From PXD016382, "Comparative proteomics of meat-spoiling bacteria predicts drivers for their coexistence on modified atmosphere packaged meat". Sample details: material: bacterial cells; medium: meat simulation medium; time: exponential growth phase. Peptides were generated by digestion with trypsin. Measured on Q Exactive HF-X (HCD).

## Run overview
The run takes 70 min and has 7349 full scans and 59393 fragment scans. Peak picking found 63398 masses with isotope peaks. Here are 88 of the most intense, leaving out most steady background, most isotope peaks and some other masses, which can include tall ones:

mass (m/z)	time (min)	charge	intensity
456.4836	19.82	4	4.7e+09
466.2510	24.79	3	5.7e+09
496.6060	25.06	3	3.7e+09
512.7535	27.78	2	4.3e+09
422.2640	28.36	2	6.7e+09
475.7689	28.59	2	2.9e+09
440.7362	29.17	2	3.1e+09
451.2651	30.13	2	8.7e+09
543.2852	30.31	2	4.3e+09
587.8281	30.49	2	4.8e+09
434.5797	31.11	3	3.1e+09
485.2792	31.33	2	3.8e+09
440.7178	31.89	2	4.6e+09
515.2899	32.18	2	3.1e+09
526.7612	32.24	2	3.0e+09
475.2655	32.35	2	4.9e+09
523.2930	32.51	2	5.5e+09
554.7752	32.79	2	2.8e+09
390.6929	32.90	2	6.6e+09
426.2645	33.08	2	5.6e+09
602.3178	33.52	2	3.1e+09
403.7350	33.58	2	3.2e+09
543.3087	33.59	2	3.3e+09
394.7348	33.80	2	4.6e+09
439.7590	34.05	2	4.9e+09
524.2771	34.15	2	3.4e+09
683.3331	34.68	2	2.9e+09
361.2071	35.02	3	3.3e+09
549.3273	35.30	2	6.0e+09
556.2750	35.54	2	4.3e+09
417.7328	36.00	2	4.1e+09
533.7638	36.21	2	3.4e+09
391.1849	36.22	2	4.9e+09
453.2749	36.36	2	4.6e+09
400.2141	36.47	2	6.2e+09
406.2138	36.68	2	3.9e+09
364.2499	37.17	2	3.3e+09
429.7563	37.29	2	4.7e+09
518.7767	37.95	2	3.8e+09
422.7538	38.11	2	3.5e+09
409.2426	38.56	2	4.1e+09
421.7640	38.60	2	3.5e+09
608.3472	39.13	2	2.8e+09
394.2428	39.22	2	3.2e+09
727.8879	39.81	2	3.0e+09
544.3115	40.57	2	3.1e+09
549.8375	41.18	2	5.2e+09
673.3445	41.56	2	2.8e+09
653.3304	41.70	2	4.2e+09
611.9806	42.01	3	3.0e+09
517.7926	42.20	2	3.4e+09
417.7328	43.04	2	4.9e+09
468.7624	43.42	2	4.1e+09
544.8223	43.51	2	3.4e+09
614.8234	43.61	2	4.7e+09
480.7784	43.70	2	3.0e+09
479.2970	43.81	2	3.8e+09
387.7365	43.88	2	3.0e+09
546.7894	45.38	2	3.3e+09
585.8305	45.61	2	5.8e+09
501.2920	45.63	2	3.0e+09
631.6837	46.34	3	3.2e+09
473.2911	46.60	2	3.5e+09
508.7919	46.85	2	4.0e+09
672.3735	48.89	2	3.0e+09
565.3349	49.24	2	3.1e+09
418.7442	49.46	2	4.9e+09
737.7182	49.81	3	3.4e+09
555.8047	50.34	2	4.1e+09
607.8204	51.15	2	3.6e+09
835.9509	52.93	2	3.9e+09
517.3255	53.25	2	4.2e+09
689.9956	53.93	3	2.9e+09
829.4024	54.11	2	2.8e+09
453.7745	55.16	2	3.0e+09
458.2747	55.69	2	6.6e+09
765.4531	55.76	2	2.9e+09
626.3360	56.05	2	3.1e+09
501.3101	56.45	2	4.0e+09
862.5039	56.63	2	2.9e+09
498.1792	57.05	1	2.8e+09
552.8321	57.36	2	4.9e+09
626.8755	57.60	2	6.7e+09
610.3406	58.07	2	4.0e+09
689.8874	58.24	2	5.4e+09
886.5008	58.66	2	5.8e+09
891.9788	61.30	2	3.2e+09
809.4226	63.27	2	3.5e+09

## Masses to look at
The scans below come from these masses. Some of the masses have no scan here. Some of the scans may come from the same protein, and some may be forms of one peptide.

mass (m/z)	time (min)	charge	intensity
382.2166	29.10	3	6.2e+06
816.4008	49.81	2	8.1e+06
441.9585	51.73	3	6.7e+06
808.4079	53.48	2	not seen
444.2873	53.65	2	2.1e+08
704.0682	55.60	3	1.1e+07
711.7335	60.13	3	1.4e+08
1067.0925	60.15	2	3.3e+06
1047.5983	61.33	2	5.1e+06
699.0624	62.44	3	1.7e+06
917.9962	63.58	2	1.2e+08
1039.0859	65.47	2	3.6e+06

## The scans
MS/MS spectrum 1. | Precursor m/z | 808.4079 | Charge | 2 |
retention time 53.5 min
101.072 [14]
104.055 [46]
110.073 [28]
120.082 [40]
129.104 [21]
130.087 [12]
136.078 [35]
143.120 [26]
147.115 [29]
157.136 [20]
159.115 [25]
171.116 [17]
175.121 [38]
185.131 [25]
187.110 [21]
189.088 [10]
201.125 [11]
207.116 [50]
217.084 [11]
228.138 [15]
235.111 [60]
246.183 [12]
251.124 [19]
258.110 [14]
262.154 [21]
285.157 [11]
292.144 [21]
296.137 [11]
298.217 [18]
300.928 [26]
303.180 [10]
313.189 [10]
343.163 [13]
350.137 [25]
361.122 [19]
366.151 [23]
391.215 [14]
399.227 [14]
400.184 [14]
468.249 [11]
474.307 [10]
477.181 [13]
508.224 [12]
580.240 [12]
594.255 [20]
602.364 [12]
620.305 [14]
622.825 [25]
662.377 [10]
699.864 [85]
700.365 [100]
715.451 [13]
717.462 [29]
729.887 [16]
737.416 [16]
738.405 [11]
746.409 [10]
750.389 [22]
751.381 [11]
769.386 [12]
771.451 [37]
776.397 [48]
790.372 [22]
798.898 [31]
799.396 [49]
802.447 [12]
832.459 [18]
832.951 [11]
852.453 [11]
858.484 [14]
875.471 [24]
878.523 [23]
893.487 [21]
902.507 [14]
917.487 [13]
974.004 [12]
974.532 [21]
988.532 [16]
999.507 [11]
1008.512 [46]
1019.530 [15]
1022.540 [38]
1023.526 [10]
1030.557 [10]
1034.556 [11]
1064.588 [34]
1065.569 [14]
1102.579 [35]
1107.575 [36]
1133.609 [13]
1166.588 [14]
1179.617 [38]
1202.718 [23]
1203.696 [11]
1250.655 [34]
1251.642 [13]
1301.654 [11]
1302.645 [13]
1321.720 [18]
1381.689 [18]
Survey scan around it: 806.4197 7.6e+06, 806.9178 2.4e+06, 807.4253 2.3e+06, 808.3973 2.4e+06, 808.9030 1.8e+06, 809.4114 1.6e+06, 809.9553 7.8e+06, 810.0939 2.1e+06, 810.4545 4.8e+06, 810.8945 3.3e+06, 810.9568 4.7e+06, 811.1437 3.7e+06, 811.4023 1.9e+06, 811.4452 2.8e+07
Identified fragments: 175.121 is y1 | 262.154 is y2 | 474.307 is y4 | 602.364 is y5 | 715.451 is y6 | 878.523 is y7 | 1064.588 is y9 | 1179.617 is y10 | 1250.655 is y11 | 1381.689 is y12 | 235.111 is b2 | 366.151 is b3 | 207.116 is a2 | 799.396 is precursor-H2O++ | 350.137 is int GEY | 101.072 is immonium Q | 104.055 is immonium M | 136.078 is immonium Y
ID: AYMADGEYLQLVSR 90%
From: dUTP diphosphatase (C122C_1599, A0ABP2BBR4)

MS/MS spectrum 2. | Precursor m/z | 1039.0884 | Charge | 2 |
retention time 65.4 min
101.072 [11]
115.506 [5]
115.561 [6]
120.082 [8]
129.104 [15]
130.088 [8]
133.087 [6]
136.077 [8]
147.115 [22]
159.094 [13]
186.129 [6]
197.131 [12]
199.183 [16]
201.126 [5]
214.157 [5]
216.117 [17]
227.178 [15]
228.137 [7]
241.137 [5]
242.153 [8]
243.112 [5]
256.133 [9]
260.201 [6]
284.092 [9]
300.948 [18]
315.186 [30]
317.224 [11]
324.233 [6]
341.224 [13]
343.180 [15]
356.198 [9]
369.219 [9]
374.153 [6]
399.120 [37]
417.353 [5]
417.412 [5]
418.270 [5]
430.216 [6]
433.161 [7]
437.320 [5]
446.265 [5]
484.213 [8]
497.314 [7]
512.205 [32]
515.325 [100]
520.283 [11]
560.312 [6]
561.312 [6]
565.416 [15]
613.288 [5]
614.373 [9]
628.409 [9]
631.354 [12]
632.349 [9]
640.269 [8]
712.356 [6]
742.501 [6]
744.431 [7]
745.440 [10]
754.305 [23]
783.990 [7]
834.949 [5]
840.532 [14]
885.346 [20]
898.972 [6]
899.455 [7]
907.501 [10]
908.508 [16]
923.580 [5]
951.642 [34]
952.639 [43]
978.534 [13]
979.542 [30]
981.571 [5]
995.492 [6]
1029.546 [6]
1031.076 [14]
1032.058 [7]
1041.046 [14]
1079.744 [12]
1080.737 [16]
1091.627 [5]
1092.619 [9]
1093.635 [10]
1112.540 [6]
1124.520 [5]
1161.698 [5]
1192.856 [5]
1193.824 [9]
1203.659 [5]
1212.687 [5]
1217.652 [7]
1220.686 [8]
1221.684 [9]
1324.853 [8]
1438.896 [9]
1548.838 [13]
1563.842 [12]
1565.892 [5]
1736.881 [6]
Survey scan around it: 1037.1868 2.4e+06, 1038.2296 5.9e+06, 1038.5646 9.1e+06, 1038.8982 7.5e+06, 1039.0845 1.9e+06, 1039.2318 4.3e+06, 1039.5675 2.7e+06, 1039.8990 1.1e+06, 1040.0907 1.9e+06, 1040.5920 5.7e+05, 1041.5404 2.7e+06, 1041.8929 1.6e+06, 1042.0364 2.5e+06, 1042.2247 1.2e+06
Identified fragments: 147.115 is y1 | 260.201 is y2 | 317.224 is y3 | 418.270 is y4 | 515.325 is y5 | 628.409 is y6 | 951.642 is y9 | 1079.744 is y10 | 981.571 is y18++ | 284.092 is b3 | 399.120 is b4 | 512.205 is b5 | 640.269 is b6 | 754.305 is b7 | 885.346 is b8 | 129.104 is y1-H2O | 130.088 is y1-NH3 | 497.314 is y5-H2O | 484.213 is a5 | 256.133 is int PTG | 324.233 is int PIL | 356.198 is int LQN | 369.219 is int IPTG | 374.153 is int QNM | 437.320 is int PILI | 101.072 is immonium Q
ID: DN[Ammonia-loss]ADLQNMLKPILIPTGIK 70%; anything else 30%
From: a variant or close relative of dUTP diphosphatase (C122C_1599, A0ABP2BBR4), if the peptide is right

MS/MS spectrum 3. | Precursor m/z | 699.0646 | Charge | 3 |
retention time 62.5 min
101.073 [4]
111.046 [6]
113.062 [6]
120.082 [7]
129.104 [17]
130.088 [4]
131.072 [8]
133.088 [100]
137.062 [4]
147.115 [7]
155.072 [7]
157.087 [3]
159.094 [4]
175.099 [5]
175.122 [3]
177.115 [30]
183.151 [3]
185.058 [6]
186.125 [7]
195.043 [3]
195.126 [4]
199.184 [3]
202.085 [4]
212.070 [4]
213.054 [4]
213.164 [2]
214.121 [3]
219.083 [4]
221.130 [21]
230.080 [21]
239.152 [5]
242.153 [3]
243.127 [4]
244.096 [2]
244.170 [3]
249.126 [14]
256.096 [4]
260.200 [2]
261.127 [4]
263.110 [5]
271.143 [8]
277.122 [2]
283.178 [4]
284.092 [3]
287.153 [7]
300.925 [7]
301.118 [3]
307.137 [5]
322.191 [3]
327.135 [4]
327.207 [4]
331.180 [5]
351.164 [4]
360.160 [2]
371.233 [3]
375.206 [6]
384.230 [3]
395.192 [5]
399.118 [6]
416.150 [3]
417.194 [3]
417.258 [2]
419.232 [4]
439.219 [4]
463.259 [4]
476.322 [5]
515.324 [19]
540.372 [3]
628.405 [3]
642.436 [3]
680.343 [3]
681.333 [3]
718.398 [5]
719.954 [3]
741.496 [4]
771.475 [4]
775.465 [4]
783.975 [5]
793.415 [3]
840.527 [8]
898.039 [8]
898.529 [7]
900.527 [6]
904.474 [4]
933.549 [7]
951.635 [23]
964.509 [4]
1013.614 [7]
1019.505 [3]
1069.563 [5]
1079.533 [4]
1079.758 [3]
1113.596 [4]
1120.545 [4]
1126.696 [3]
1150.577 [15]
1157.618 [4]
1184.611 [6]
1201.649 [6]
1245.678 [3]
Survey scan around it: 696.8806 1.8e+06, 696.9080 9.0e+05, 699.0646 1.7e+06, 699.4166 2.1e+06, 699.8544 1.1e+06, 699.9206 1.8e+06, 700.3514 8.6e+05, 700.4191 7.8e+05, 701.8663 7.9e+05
Identified fragments: 147.115 is y1 | 260.200 is y2 | 515.324 is y5 | 628.405 is y6 | 741.496 is y7 | 951.635 is y9 | 476.322 is y9++ | 540.372 is y10++ | 719.954 is y13++ | 783.975 is y14++ | 840.527 is y15++ | 898.039 is y16++ | 933.549 is y17++ | 230.080 is b2 | 301.118 is b3 | 416.150 is b4 | 129.104 is y1-H2O | 130.088 is y1-NH3 | 775.465 is y14-NH3++ | 212.070 is b2-H2O | 213.054 is b2-NH3 | 284.092 is b3-NH3 | 399.118 is b4-NH3 | 202.085 is a2 | 360.160 is int N[Deamidated]ML | 101.073 is immonium Q
ID: DNADLQN[Deamidated]MLKPILIPTGIK 95%; DNADLQ[Deamidated]NMLKPILIPTGIK 5%
From: a variant or close relative of dUTP diphosphatase (C122C_1599, A0ABP2BBR4)

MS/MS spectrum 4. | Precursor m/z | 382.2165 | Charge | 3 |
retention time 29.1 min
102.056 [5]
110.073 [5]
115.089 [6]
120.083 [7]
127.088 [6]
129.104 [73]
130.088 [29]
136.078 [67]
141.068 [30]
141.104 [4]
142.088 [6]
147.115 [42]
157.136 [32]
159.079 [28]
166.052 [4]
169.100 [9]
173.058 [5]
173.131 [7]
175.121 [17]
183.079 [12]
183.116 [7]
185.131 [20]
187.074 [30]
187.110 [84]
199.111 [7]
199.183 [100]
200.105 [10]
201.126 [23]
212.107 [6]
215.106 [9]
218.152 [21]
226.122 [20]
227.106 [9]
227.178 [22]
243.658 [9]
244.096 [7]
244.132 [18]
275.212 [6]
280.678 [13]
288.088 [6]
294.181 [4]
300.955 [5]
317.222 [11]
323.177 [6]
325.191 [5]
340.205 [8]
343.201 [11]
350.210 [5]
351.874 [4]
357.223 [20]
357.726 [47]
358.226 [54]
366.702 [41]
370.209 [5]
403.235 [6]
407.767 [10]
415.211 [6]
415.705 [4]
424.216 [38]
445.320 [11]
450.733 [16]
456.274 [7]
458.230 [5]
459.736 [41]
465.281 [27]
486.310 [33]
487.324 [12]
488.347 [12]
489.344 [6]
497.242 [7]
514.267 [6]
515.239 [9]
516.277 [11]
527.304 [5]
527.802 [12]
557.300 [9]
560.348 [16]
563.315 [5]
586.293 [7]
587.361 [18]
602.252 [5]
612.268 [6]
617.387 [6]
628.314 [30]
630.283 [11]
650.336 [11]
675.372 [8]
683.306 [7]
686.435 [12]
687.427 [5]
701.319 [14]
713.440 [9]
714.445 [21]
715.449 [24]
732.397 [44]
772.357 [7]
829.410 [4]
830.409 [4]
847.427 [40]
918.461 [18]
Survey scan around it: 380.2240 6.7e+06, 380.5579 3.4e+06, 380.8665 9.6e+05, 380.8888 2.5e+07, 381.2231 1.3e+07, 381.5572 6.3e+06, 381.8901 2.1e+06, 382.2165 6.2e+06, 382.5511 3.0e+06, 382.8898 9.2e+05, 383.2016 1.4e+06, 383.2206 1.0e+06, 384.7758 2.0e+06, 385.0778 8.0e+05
Identified fragments: 147.115 is y1 | 218.152 is y2 | 317.222 is y3 | 445.320 is y4 | 560.348 is y5 | 280.678 is y5++ | 675.372 is y6 | 732.397 is y7 | 366.702 is y7++ | 847.427 is y8 | 424.216 is y8++ | 918.461 is y9 | 459.736 is y9++ | 516.277 is y10++ | 227.178 is b2 | 129.104 is y1-H2O | 130.088 is y1-NH3 | 201.126 is y2-NH3 | 829.410 is y8-H2O | 415.211 is y8-H2O++ | 415.705 is y8-NH3++ | 450.733 is y9-H2O++ | 199.183 is a2 | 244.096 is int ADG | 288.088 is int DGD | 343.201 is int DKV | 458.230 is int DDKV | 830.409 is y8-H2O 13C
ID: LLADGDDKVAK 99%
From: dUTP diphosphatase (C122C_1599, A0ABP2BBR4)

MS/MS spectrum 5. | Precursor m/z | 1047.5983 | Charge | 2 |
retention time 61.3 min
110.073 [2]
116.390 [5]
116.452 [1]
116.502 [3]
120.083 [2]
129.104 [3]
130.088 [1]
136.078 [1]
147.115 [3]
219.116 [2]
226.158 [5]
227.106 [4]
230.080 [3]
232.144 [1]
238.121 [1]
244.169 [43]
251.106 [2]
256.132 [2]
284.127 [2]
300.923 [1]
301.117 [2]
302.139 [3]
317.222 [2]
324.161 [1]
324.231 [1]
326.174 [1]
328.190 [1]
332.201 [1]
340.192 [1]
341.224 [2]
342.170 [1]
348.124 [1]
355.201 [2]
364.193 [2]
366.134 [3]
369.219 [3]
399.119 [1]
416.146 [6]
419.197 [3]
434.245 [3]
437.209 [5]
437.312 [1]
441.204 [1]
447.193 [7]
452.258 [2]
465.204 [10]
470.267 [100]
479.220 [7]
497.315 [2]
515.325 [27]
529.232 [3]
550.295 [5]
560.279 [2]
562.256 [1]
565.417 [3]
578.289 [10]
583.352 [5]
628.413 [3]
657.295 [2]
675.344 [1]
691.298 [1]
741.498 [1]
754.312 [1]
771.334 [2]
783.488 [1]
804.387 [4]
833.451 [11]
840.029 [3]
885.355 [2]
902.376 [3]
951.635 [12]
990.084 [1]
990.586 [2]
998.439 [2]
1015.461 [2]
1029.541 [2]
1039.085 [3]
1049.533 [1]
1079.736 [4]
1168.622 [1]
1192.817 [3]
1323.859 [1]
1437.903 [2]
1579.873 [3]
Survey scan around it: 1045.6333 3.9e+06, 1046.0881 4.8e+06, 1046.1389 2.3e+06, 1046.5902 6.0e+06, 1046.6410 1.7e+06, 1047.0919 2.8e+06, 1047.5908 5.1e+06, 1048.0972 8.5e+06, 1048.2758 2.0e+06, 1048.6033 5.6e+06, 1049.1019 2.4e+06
Against scan 3, the neutral mass is about 0.99 Da lighter. Recurring here: scan 3's b2, b3, b4, y1, y5, y6, y7 and y9. Moved by the same mass, divided by the ion's charge: scan 3's y14++ to 783.488, y15++ to 840.029.
Identified fragments: 147.115 is y1 | 317.222 is y3 | 515.325 is y5 | 628.413 is y6 | 741.498 is y7 | 951.635 is y9 | 1079.736 is y10 | 1192.817 is y11 | 1323.859 is y12 | 1437.903 is y13 | 783.488 is y14++ | 840.029 is y15++ | 990.084 is y18++ | 230.080 is b2 | 301.117 is b3 | 416.146 is b4 | 529.232 is b5 | 657.295 is b6 | 771.334 is b7 | 902.376 is b8 | 1015.461 is b9 | 1579.873 is b14 | 129.104 is y1-H2O | 130.088 is y1-NH3 | 497.315 is y5-H2O | 399.119 is b4-NH3 | 754.312 is b7-NH3 | 885.355 is b8-NH3 | 998.439 is b9-NH3 | 1039.085 is precursor-NH3++ | 238.121 is int PTG-H2O | 256.132 is int PTG | 324.231 is int PIL | 369.219 is int IPTG | 990.586 is y18++ 13C
ID: DNADLQNMLKPILIPTGIK 99%
From: a variant or close relative of dUTP diphosphatase (C122C_1599, A0ABP2BBR4)

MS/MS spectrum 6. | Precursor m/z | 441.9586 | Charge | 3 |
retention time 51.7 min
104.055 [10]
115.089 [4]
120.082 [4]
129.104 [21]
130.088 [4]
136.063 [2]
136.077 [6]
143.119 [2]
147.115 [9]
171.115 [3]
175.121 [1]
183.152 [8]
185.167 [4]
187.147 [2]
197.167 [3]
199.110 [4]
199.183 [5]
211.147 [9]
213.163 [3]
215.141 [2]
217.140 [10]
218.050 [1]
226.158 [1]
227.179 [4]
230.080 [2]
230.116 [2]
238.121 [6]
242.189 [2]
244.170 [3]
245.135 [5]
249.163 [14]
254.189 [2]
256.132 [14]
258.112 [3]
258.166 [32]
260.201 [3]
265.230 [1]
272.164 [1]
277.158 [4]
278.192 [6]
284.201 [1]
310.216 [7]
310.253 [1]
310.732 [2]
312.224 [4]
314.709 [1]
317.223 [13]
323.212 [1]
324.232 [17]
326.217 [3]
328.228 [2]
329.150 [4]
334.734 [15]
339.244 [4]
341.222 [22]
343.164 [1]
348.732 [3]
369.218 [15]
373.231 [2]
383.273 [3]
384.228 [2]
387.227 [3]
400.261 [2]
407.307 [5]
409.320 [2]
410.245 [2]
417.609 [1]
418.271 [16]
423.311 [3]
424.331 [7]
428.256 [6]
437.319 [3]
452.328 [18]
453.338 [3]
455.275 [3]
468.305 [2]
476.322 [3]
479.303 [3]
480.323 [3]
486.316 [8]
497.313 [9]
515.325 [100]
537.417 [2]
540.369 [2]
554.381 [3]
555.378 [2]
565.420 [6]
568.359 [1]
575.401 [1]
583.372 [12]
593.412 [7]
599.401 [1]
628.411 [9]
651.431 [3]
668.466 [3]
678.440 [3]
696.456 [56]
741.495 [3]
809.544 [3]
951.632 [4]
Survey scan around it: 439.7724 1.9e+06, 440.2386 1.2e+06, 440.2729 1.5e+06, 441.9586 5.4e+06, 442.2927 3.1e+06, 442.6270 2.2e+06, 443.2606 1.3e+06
Against scan 5, this peptide measures about 770.33 Da lighter. Recurring here: scan 5's y1, y3, y5, y6, y7 and y9. Moved by the same mass: scan 5's b9 to 245.135 (b2 here), b14 to 809.544 (b7 here).
Identified fragments: 147.115 is y1 | 260.201 is y2 | 317.223 is y3 | 418.271 is y4 | 515.325 is y5 | 258.166 is y5++ | 628.411 is y6 | 314.709 is y6++ | 741.495 is y7 | 951.632 is y9 | 476.322 is y9++ | 540.369 is y10++ | 245.135 is b2 | 373.231 is b3 | 583.372 is b5 | 696.456 is b6 | 348.732 is b6++ | 809.544 is b7 | 129.104 is y1-H2O | 130.088 is y1-NH3 | 242.189 is y2-H2O | 400.261 is y4-H2O | 497.313 is y5-H2O | 249.163 is y5-H2O++ | 678.440 is b6-H2O | 217.140 is a2 | 555.378 is a5 | 668.466 is a6 | 143.119 is int GI-CO | 171.115 is int GI | 183.152 is int PI-CO | 199.110 is int PT | 199.183 is int IL-CO | 211.147 is int PI | 226.158 is int KP | 227.179 is int IL | 238.121 is int PTG-H2O | 256.132 is int PTG | 272.164 is int TGI | 324.232 is int PIL | 339.244 is int LKP | 369.218 is int IPTG | 437.319 is int PILI | 452.328 is int LKPI | 104.055 is immonium M
ID: MLKPILIPTGIK 99%
From: a variant or close relative of dUTP diphosphatase (C122C_1599, A0ABP2BBR4)

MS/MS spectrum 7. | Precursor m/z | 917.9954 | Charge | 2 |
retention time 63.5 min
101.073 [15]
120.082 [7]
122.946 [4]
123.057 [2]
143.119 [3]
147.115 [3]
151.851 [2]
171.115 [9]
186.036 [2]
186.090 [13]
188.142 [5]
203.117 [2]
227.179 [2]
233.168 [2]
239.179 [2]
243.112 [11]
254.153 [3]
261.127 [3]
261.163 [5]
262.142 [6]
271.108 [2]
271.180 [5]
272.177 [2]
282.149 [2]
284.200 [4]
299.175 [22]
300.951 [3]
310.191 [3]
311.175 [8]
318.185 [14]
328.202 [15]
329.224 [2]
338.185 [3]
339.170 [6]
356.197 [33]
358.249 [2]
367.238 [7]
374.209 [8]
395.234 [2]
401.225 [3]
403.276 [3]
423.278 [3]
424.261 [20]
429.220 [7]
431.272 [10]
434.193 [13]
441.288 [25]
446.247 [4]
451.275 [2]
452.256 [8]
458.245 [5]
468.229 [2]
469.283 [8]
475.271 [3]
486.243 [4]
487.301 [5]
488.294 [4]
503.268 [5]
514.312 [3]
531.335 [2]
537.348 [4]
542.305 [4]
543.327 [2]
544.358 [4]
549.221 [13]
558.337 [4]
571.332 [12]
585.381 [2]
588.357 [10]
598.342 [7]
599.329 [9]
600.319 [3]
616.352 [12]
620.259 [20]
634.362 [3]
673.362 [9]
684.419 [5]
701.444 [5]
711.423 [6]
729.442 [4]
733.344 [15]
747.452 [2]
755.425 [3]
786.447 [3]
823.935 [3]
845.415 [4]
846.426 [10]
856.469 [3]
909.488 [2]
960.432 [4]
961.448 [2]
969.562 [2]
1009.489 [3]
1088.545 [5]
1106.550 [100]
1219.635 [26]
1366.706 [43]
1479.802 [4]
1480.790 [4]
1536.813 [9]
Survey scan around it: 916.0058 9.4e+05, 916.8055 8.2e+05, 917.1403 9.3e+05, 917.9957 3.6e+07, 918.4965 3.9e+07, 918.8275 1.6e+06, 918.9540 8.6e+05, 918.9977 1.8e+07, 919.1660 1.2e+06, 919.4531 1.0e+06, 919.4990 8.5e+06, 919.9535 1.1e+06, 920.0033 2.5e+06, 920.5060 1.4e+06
Identified fragments: 147.115 is y1 | 262.142 is y2 | 434.193 is y4 | 549.221 is y5 | 620.259 is y6 | 733.344 is y7 | 846.426 is y8 | 1009.489 is y9 | 1106.550 is y10 | 1219.635 is y11 | 1366.706 is y12 | 1479.802 is y13 | 1536.813 is y14 | 171.115 is b2 | 299.175 is b3 | 356.197 is b4 | 469.283 is b5 | 616.352 is b6 | 729.442 is b7 | 1088.545 is y10-H2O | 823.935 is y15-H2O++ | 282.149 is b3-NH3 | 338.185 is b4-H2O | 339.170 is b4-NH3 | 451.275 is b5-H2O | 452.256 is b5-NH3 | 598.342 is b6-H2O | 599.329 is b6-NH3 | 711.423 is b7-H2O | 143.119 is a2 | 271.180 is a3 | 328.202 is a4 | 441.288 is a5 | 588.357 is a6 | 701.444 is a7 | 909.488 is precursor-NH3++ | 186.090 is int GQ | 227.179 is int LL | 233.168 is int IF-CO | 243.112 is int GQG | 261.127 is int PY | 261.163 is int IF | 318.185 is int GIF | 374.209 is int LPY | 431.272 is int GIFL | 446.247 is int QGIF | 487.301 is int LPYL | 558.337 is int PYLLA | 673.362 is int PYLLAD | 101.073 is immonium Q | 120.082 is immonium F
ID: IGQGIFLPYLLADGDDK 99%
From: dUTP diphosphatase (C122C_1599, A0ABP2BBR4)

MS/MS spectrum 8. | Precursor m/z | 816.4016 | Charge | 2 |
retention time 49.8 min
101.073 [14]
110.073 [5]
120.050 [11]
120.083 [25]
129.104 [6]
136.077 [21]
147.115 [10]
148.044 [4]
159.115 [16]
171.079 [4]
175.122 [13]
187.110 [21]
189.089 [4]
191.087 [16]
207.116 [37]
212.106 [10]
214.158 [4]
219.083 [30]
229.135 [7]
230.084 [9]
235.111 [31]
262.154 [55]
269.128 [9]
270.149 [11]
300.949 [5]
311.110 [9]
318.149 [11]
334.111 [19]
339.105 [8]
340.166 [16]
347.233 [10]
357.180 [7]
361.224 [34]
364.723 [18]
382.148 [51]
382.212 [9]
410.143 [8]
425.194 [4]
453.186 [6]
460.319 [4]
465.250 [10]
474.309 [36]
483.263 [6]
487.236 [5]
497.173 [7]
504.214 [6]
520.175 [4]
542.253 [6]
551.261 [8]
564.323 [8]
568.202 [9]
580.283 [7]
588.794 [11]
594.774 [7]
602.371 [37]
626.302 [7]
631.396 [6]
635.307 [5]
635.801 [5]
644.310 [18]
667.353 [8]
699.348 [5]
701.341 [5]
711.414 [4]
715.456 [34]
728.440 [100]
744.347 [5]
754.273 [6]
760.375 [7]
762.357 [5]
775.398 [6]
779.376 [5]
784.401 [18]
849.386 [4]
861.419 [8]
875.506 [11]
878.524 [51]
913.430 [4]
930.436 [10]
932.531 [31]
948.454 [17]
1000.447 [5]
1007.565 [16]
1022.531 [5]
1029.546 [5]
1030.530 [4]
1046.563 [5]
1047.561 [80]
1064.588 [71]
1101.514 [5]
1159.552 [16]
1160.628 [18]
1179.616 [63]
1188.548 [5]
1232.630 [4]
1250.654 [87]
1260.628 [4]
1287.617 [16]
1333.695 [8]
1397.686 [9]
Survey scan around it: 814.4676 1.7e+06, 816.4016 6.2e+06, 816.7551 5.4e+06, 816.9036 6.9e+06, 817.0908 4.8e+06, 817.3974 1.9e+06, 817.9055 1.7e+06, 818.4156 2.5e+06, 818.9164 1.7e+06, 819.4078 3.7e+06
Compared with scan 1, this peptide measures about 15.99 Da heavier. Shared peaks include scan 1's y2, y4, y5, y6, y7, y9, y10 and y11. Shifted by that mass: that scan's b3 to 382.148, y12 to 1397.686.
Identified fragments: 175.122 is y1 | 262.154 is y2 | 361.224 is y3 | 474.309 is y4 | 602.371 is y5 | 715.456 is y6 | 878.524 is y7 | 1007.565 is y8 | 1064.588 is y9 | 1179.616 is y10 | 1250.654 is y11 | 1397.686 is y12 | 699.348 is y12++ | 235.111 is b2 | 382.148 is b3 | 453.186 is b4 | 1047.561 is y9-NH3 | 1333.695 is y12-CH4SO | 667.353 is y12-CH4SO++ | 318.149 is b3-CH4SO | 504.214 is b5-CH4SO | 207.116 is a2 | 784.401 is precursor-CH4SO++ | 159.115 is int VS-CO | 187.110 is int VS | 191.087 is int M[Oxidation]A-CO | 219.083 is int M[Oxidation]A | 311.110 is int YM[Oxidation] | 334.111 is int M[Oxidation]AD | 497.173 is int YM[Oxidation]AD | 101.073 is immonium Q | 136.077 is immonium Y
ID: AYM[Oxidation]ADGEYLQLVSR 99%
From: dUTP diphosphatase (C122C_1599, A0ABP2BBR4)

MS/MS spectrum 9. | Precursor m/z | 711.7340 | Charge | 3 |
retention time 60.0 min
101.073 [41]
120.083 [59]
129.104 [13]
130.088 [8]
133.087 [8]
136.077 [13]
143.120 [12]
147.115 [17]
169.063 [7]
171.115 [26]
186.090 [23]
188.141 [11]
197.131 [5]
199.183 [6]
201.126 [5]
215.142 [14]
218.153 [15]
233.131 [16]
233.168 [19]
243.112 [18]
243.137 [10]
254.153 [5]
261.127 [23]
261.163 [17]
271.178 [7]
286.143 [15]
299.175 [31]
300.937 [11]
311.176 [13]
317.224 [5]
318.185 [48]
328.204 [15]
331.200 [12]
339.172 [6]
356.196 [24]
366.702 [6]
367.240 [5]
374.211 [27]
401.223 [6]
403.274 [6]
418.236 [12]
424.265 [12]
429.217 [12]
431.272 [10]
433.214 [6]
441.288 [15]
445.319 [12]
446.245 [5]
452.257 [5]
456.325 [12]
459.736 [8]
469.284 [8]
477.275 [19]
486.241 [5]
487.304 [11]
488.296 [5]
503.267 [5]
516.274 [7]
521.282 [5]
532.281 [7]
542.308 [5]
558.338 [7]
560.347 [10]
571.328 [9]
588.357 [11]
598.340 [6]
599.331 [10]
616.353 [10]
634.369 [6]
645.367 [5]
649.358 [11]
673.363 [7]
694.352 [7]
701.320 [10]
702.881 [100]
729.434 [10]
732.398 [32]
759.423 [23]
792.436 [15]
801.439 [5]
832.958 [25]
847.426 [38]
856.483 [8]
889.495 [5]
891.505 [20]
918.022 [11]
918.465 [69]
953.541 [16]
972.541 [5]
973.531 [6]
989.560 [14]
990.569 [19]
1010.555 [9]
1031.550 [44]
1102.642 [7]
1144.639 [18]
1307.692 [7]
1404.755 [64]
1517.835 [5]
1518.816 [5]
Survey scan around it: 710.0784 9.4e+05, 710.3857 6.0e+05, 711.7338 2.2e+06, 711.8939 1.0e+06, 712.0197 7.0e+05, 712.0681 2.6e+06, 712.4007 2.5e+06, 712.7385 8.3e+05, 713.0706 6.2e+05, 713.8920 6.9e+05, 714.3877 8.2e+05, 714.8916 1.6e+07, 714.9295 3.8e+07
Relative to scan 7, the neutral mass is about 298.20 Da heavier. Recurring here: scan 7's b2, b3, b4, b5, b6, b7 and y1. Moved by the same mass: scan 7's y2 to 560.347 (y5 here), y4 to 732.398 (y7 here), y5 to 847.426 (y8 here), y6 to 918.465 (y9 here), y7 to 1031.550 (y10 here).
Identified fragments: 147.115 is y1 | 218.153 is y2 | 317.224 is y3 | 445.319 is y4 | 560.347 is y5 | 732.398 is y7 | 366.702 is y7++ | 847.426 is y8 | 918.465 is y9 | 459.736 is y9++ | 1031.550 is y10 | 516.274 is y10++ | 1144.639 is y11 | 1307.692 is y12 | 1404.755 is y13 | 702.881 is y13++ | 1517.835 is y14 | 759.423 is y14++ | 832.958 is y15++ | 889.495 is y16++ | 1010.555 is y19++ | 171.115 is b2 | 299.175 is b3 | 356.196 is b4 | 469.284 is b5 | 616.353 is b6 | 729.434 is b7 | 989.560 is b9 | 1102.642 is b10 | 129.104 is y1-H2O | 130.088 is y1-NH3 | 201.126 is y2-NH3 | 973.531 is y18-NH3++ | 339.172 is b4-NH3 | 452.257 is b5-NH3 | 598.340 is b6-H2O | 599.331 is b6-NH3 | 143.120 is a2 | 271.178 is a3 | 328.204 is a4 | 441.288 is a5 | 588.357 is a6 | 186.090 is int GQ | 233.131 is int PY-CO | 233.168 is int IF-CO | 243.112 is int GQG | 261.127 is int PY | 261.163 is int IF | 318.185 is int GIF | 374.211 is int LPY | 431.272 is int GIFL | 446.245 is int QGIF | 521.282 is int FLPY | 558.338 is int PYLLA | 673.363 is int PYLLAD | 101.073 is immonium Q | 120.083 is immonium F | 136.077 is immonium Y
ID: IGQGIFLPYLLADGDDKVAK 99%
From: dUTP diphosphatase (C122C_1599, A0ABP2BBR4)

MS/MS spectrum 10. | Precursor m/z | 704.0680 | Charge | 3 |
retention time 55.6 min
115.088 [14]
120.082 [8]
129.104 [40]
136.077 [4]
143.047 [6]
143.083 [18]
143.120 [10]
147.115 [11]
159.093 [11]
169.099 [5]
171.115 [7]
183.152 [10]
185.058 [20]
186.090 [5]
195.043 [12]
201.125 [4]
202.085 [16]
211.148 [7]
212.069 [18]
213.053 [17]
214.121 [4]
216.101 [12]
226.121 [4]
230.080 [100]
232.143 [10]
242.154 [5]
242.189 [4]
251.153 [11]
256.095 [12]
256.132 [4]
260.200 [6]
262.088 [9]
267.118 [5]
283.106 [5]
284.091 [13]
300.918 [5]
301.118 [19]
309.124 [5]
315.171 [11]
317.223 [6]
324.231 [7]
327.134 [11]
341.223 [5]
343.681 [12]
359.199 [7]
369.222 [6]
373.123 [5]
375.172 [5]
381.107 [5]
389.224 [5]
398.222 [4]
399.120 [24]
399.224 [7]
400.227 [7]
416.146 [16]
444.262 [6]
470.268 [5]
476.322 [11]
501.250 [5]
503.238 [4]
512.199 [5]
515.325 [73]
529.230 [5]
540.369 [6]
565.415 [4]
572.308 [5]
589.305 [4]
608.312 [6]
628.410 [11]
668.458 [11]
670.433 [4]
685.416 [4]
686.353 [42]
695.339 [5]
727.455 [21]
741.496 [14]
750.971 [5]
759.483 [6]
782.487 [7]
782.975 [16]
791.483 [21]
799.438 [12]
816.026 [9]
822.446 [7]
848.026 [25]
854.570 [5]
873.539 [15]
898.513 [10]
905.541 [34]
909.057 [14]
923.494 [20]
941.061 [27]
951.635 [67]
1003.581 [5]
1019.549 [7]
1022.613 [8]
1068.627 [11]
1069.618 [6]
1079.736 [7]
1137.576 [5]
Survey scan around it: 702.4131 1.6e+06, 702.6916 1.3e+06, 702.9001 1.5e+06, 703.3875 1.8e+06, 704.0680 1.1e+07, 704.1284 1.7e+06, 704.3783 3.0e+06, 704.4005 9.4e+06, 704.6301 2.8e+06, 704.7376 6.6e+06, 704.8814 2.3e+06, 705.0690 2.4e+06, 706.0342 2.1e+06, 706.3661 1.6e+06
Relative to scan 5, this peptide measures about 16.00 Da heavier. Shared peaks include scan 5's b5, y1, y3, y5, y6, y7, y9 and y10. Shifted by that mass, divided by the ion's charge: scan 5's y14++ to 791.483, y15++ to 848.026.
Identified fragments: 147.115 is y1 | 260.200 is y2 | 317.223 is y3 | 515.325 is y5 | 628.410 is y6 | 741.496 is y7 | 951.635 is y9 | 476.322 is y9++ | 1079.736 is y10 | 540.369 is y10++ | 670.433 is y12++ | 727.455 is y13++ | 791.483 is y14++ | 848.026 is y15++ | 905.541 is y16++ | 941.061 is y17++ | 230.080 is b2 | 301.118 is b3 | 416.146 is b4 | 529.230 is b5 | 129.104 is y1-H2O | 242.189 is y2-H2O | 201.125 is y4-NH3++ | 759.483 is y14-CH4SO++ | 782.975 is y14-NH3++ | 816.026 is y15-CH4SO++ | 873.539 is y16-CH4SO++ | 909.057 is y17-CH4SO++ | 212.069 is b2-H2O | 213.053 is b2-NH3 | 283.106 is b3-H2O | 284.091 is b3-NH3 | 399.120 is b4-NH3 | 202.085 is a2 | 143.120 is int GI-CO | 171.115 is int GI | 183.152 is int PI-CO | 186.090 is int NA | 211.148 is int PI | 242.154 is int LQ | 256.132 is int PTG | 262.088 is int NM[Oxidation] | 324.231 is int PIL | 375.172 is int NM[Oxidation]L | 389.224 is int M[Oxidation]LK | 503.238 is int LQNM[Oxidation]
ID: DNADLQNM[Oxidation]LKPILIPTGIK 99%
From: a variant or close relative of dUTP diphosphatase (C122C_1599, A0ABP2BBR4)

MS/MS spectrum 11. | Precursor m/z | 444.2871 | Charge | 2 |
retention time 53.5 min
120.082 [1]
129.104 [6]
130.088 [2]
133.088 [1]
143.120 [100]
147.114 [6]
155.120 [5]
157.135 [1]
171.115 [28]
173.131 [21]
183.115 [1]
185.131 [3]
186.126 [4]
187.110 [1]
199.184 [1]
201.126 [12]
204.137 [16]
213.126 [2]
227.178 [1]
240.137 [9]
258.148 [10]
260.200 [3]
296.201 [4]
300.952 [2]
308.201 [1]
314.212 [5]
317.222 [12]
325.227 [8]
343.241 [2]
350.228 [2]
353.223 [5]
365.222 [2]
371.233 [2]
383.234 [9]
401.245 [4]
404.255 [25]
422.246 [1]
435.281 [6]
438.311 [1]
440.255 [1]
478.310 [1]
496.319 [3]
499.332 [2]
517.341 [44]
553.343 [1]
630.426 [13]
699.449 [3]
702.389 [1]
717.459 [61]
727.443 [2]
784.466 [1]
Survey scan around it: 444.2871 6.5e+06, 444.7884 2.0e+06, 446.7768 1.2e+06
Identified fragments: 147.114 is y1 | 204.137 is y2 | 317.222 is y3 | 404.255 is y4 | 517.341 is y5 | 630.426 is y6 | 717.459 is y7 | 171.115 is b2 | 258.148 is b3 | 371.233 is b4 | 129.104 is y1-H2O | 130.088 is y1-NH3 | 186.126 is y2-H2O | 187.110 is y2-NH3 | 499.332 is y5-H2O | 699.449 is y7-H2O | 350.228 is y7-H2O++ | 240.137 is b3-H2O | 353.223 is b4-H2O | 553.343 is b6-H2O | 143.120 is a2 | 343.241 is a4 | 435.281 is precursor-H2O++ | 173.131 is int LS-CO | 183.115 is int LS-H2O | 199.184 is int IL-CO | 201.126 is int LS | 227.178 is int IL | 296.201 is int LSI-H2O | 314.212 is int LSI | 401.245 is int SILS
ID: GLSILSLGK 99%
From: dUTP diphosphatase (C122C_1599, A0ABP2BBR4)

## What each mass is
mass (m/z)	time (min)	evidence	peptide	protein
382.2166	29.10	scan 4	LLADGDDKVAK	dUTP diphosphatase (A0ABP2BBR4)
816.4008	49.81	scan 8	AYM[Oxidation]ADGEYLQLVSR	dUTP diphosphatase (A0ABP2BBR4)
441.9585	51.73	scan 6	MLKPILIPTGIK	a variant or close relative of dUTP diphosphatase (A0ABP2BBR4)
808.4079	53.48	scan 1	AYMADGEYLQLVSR	dUTP diphosphatase (A0ABP2BBR4)
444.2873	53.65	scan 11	GLSILSLGK	dUTP diphosphatase (A0ABP2BBR4)
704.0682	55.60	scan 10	DNADLQNM[Oxidation]LKPILIPTGIK	a variant or close relative of dUTP diphosphatase (A0ABP2BBR4)
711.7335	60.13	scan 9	IGQGIFLPYLLADGDDKVAK	dUTP diphosphatase (A0ABP2BBR4)
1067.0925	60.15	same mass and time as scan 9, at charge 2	IGQGIFLPYLLADGDDKVAK	dUTP diphosphatase (A0ABP2BBR4)
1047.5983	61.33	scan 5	DNADLQNMLKPILIPTGIK	a variant or close relative of dUTP diphosphatase (A0ABP2BBR4)
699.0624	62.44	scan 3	DNADLQN[Deamidated]MLKPILIPTGIK (site uncertain)	a variant or close relative of dUTP diphosphatase (A0ABP2BBR4)
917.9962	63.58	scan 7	IGQGIFLPYLLADGDDK	dUTP diphosphatase (A0ABP2BBR4)
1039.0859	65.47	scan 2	DN[Ammonia-loss]ADLQNMLKPILIPTGIK (uncertain)	a variant or close relative of dUTP diphosphatase (A0ABP2BBR4), if the peptide is right

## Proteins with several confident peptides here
- Scans 1, 3, 4, 5, 6, 7, 8, 9, 10 and 11: 7 peptides of dUTP diphosphatase (C122C_1599, A0ABP2BBR4) or of its close relatives. Scan 2 may belong here too.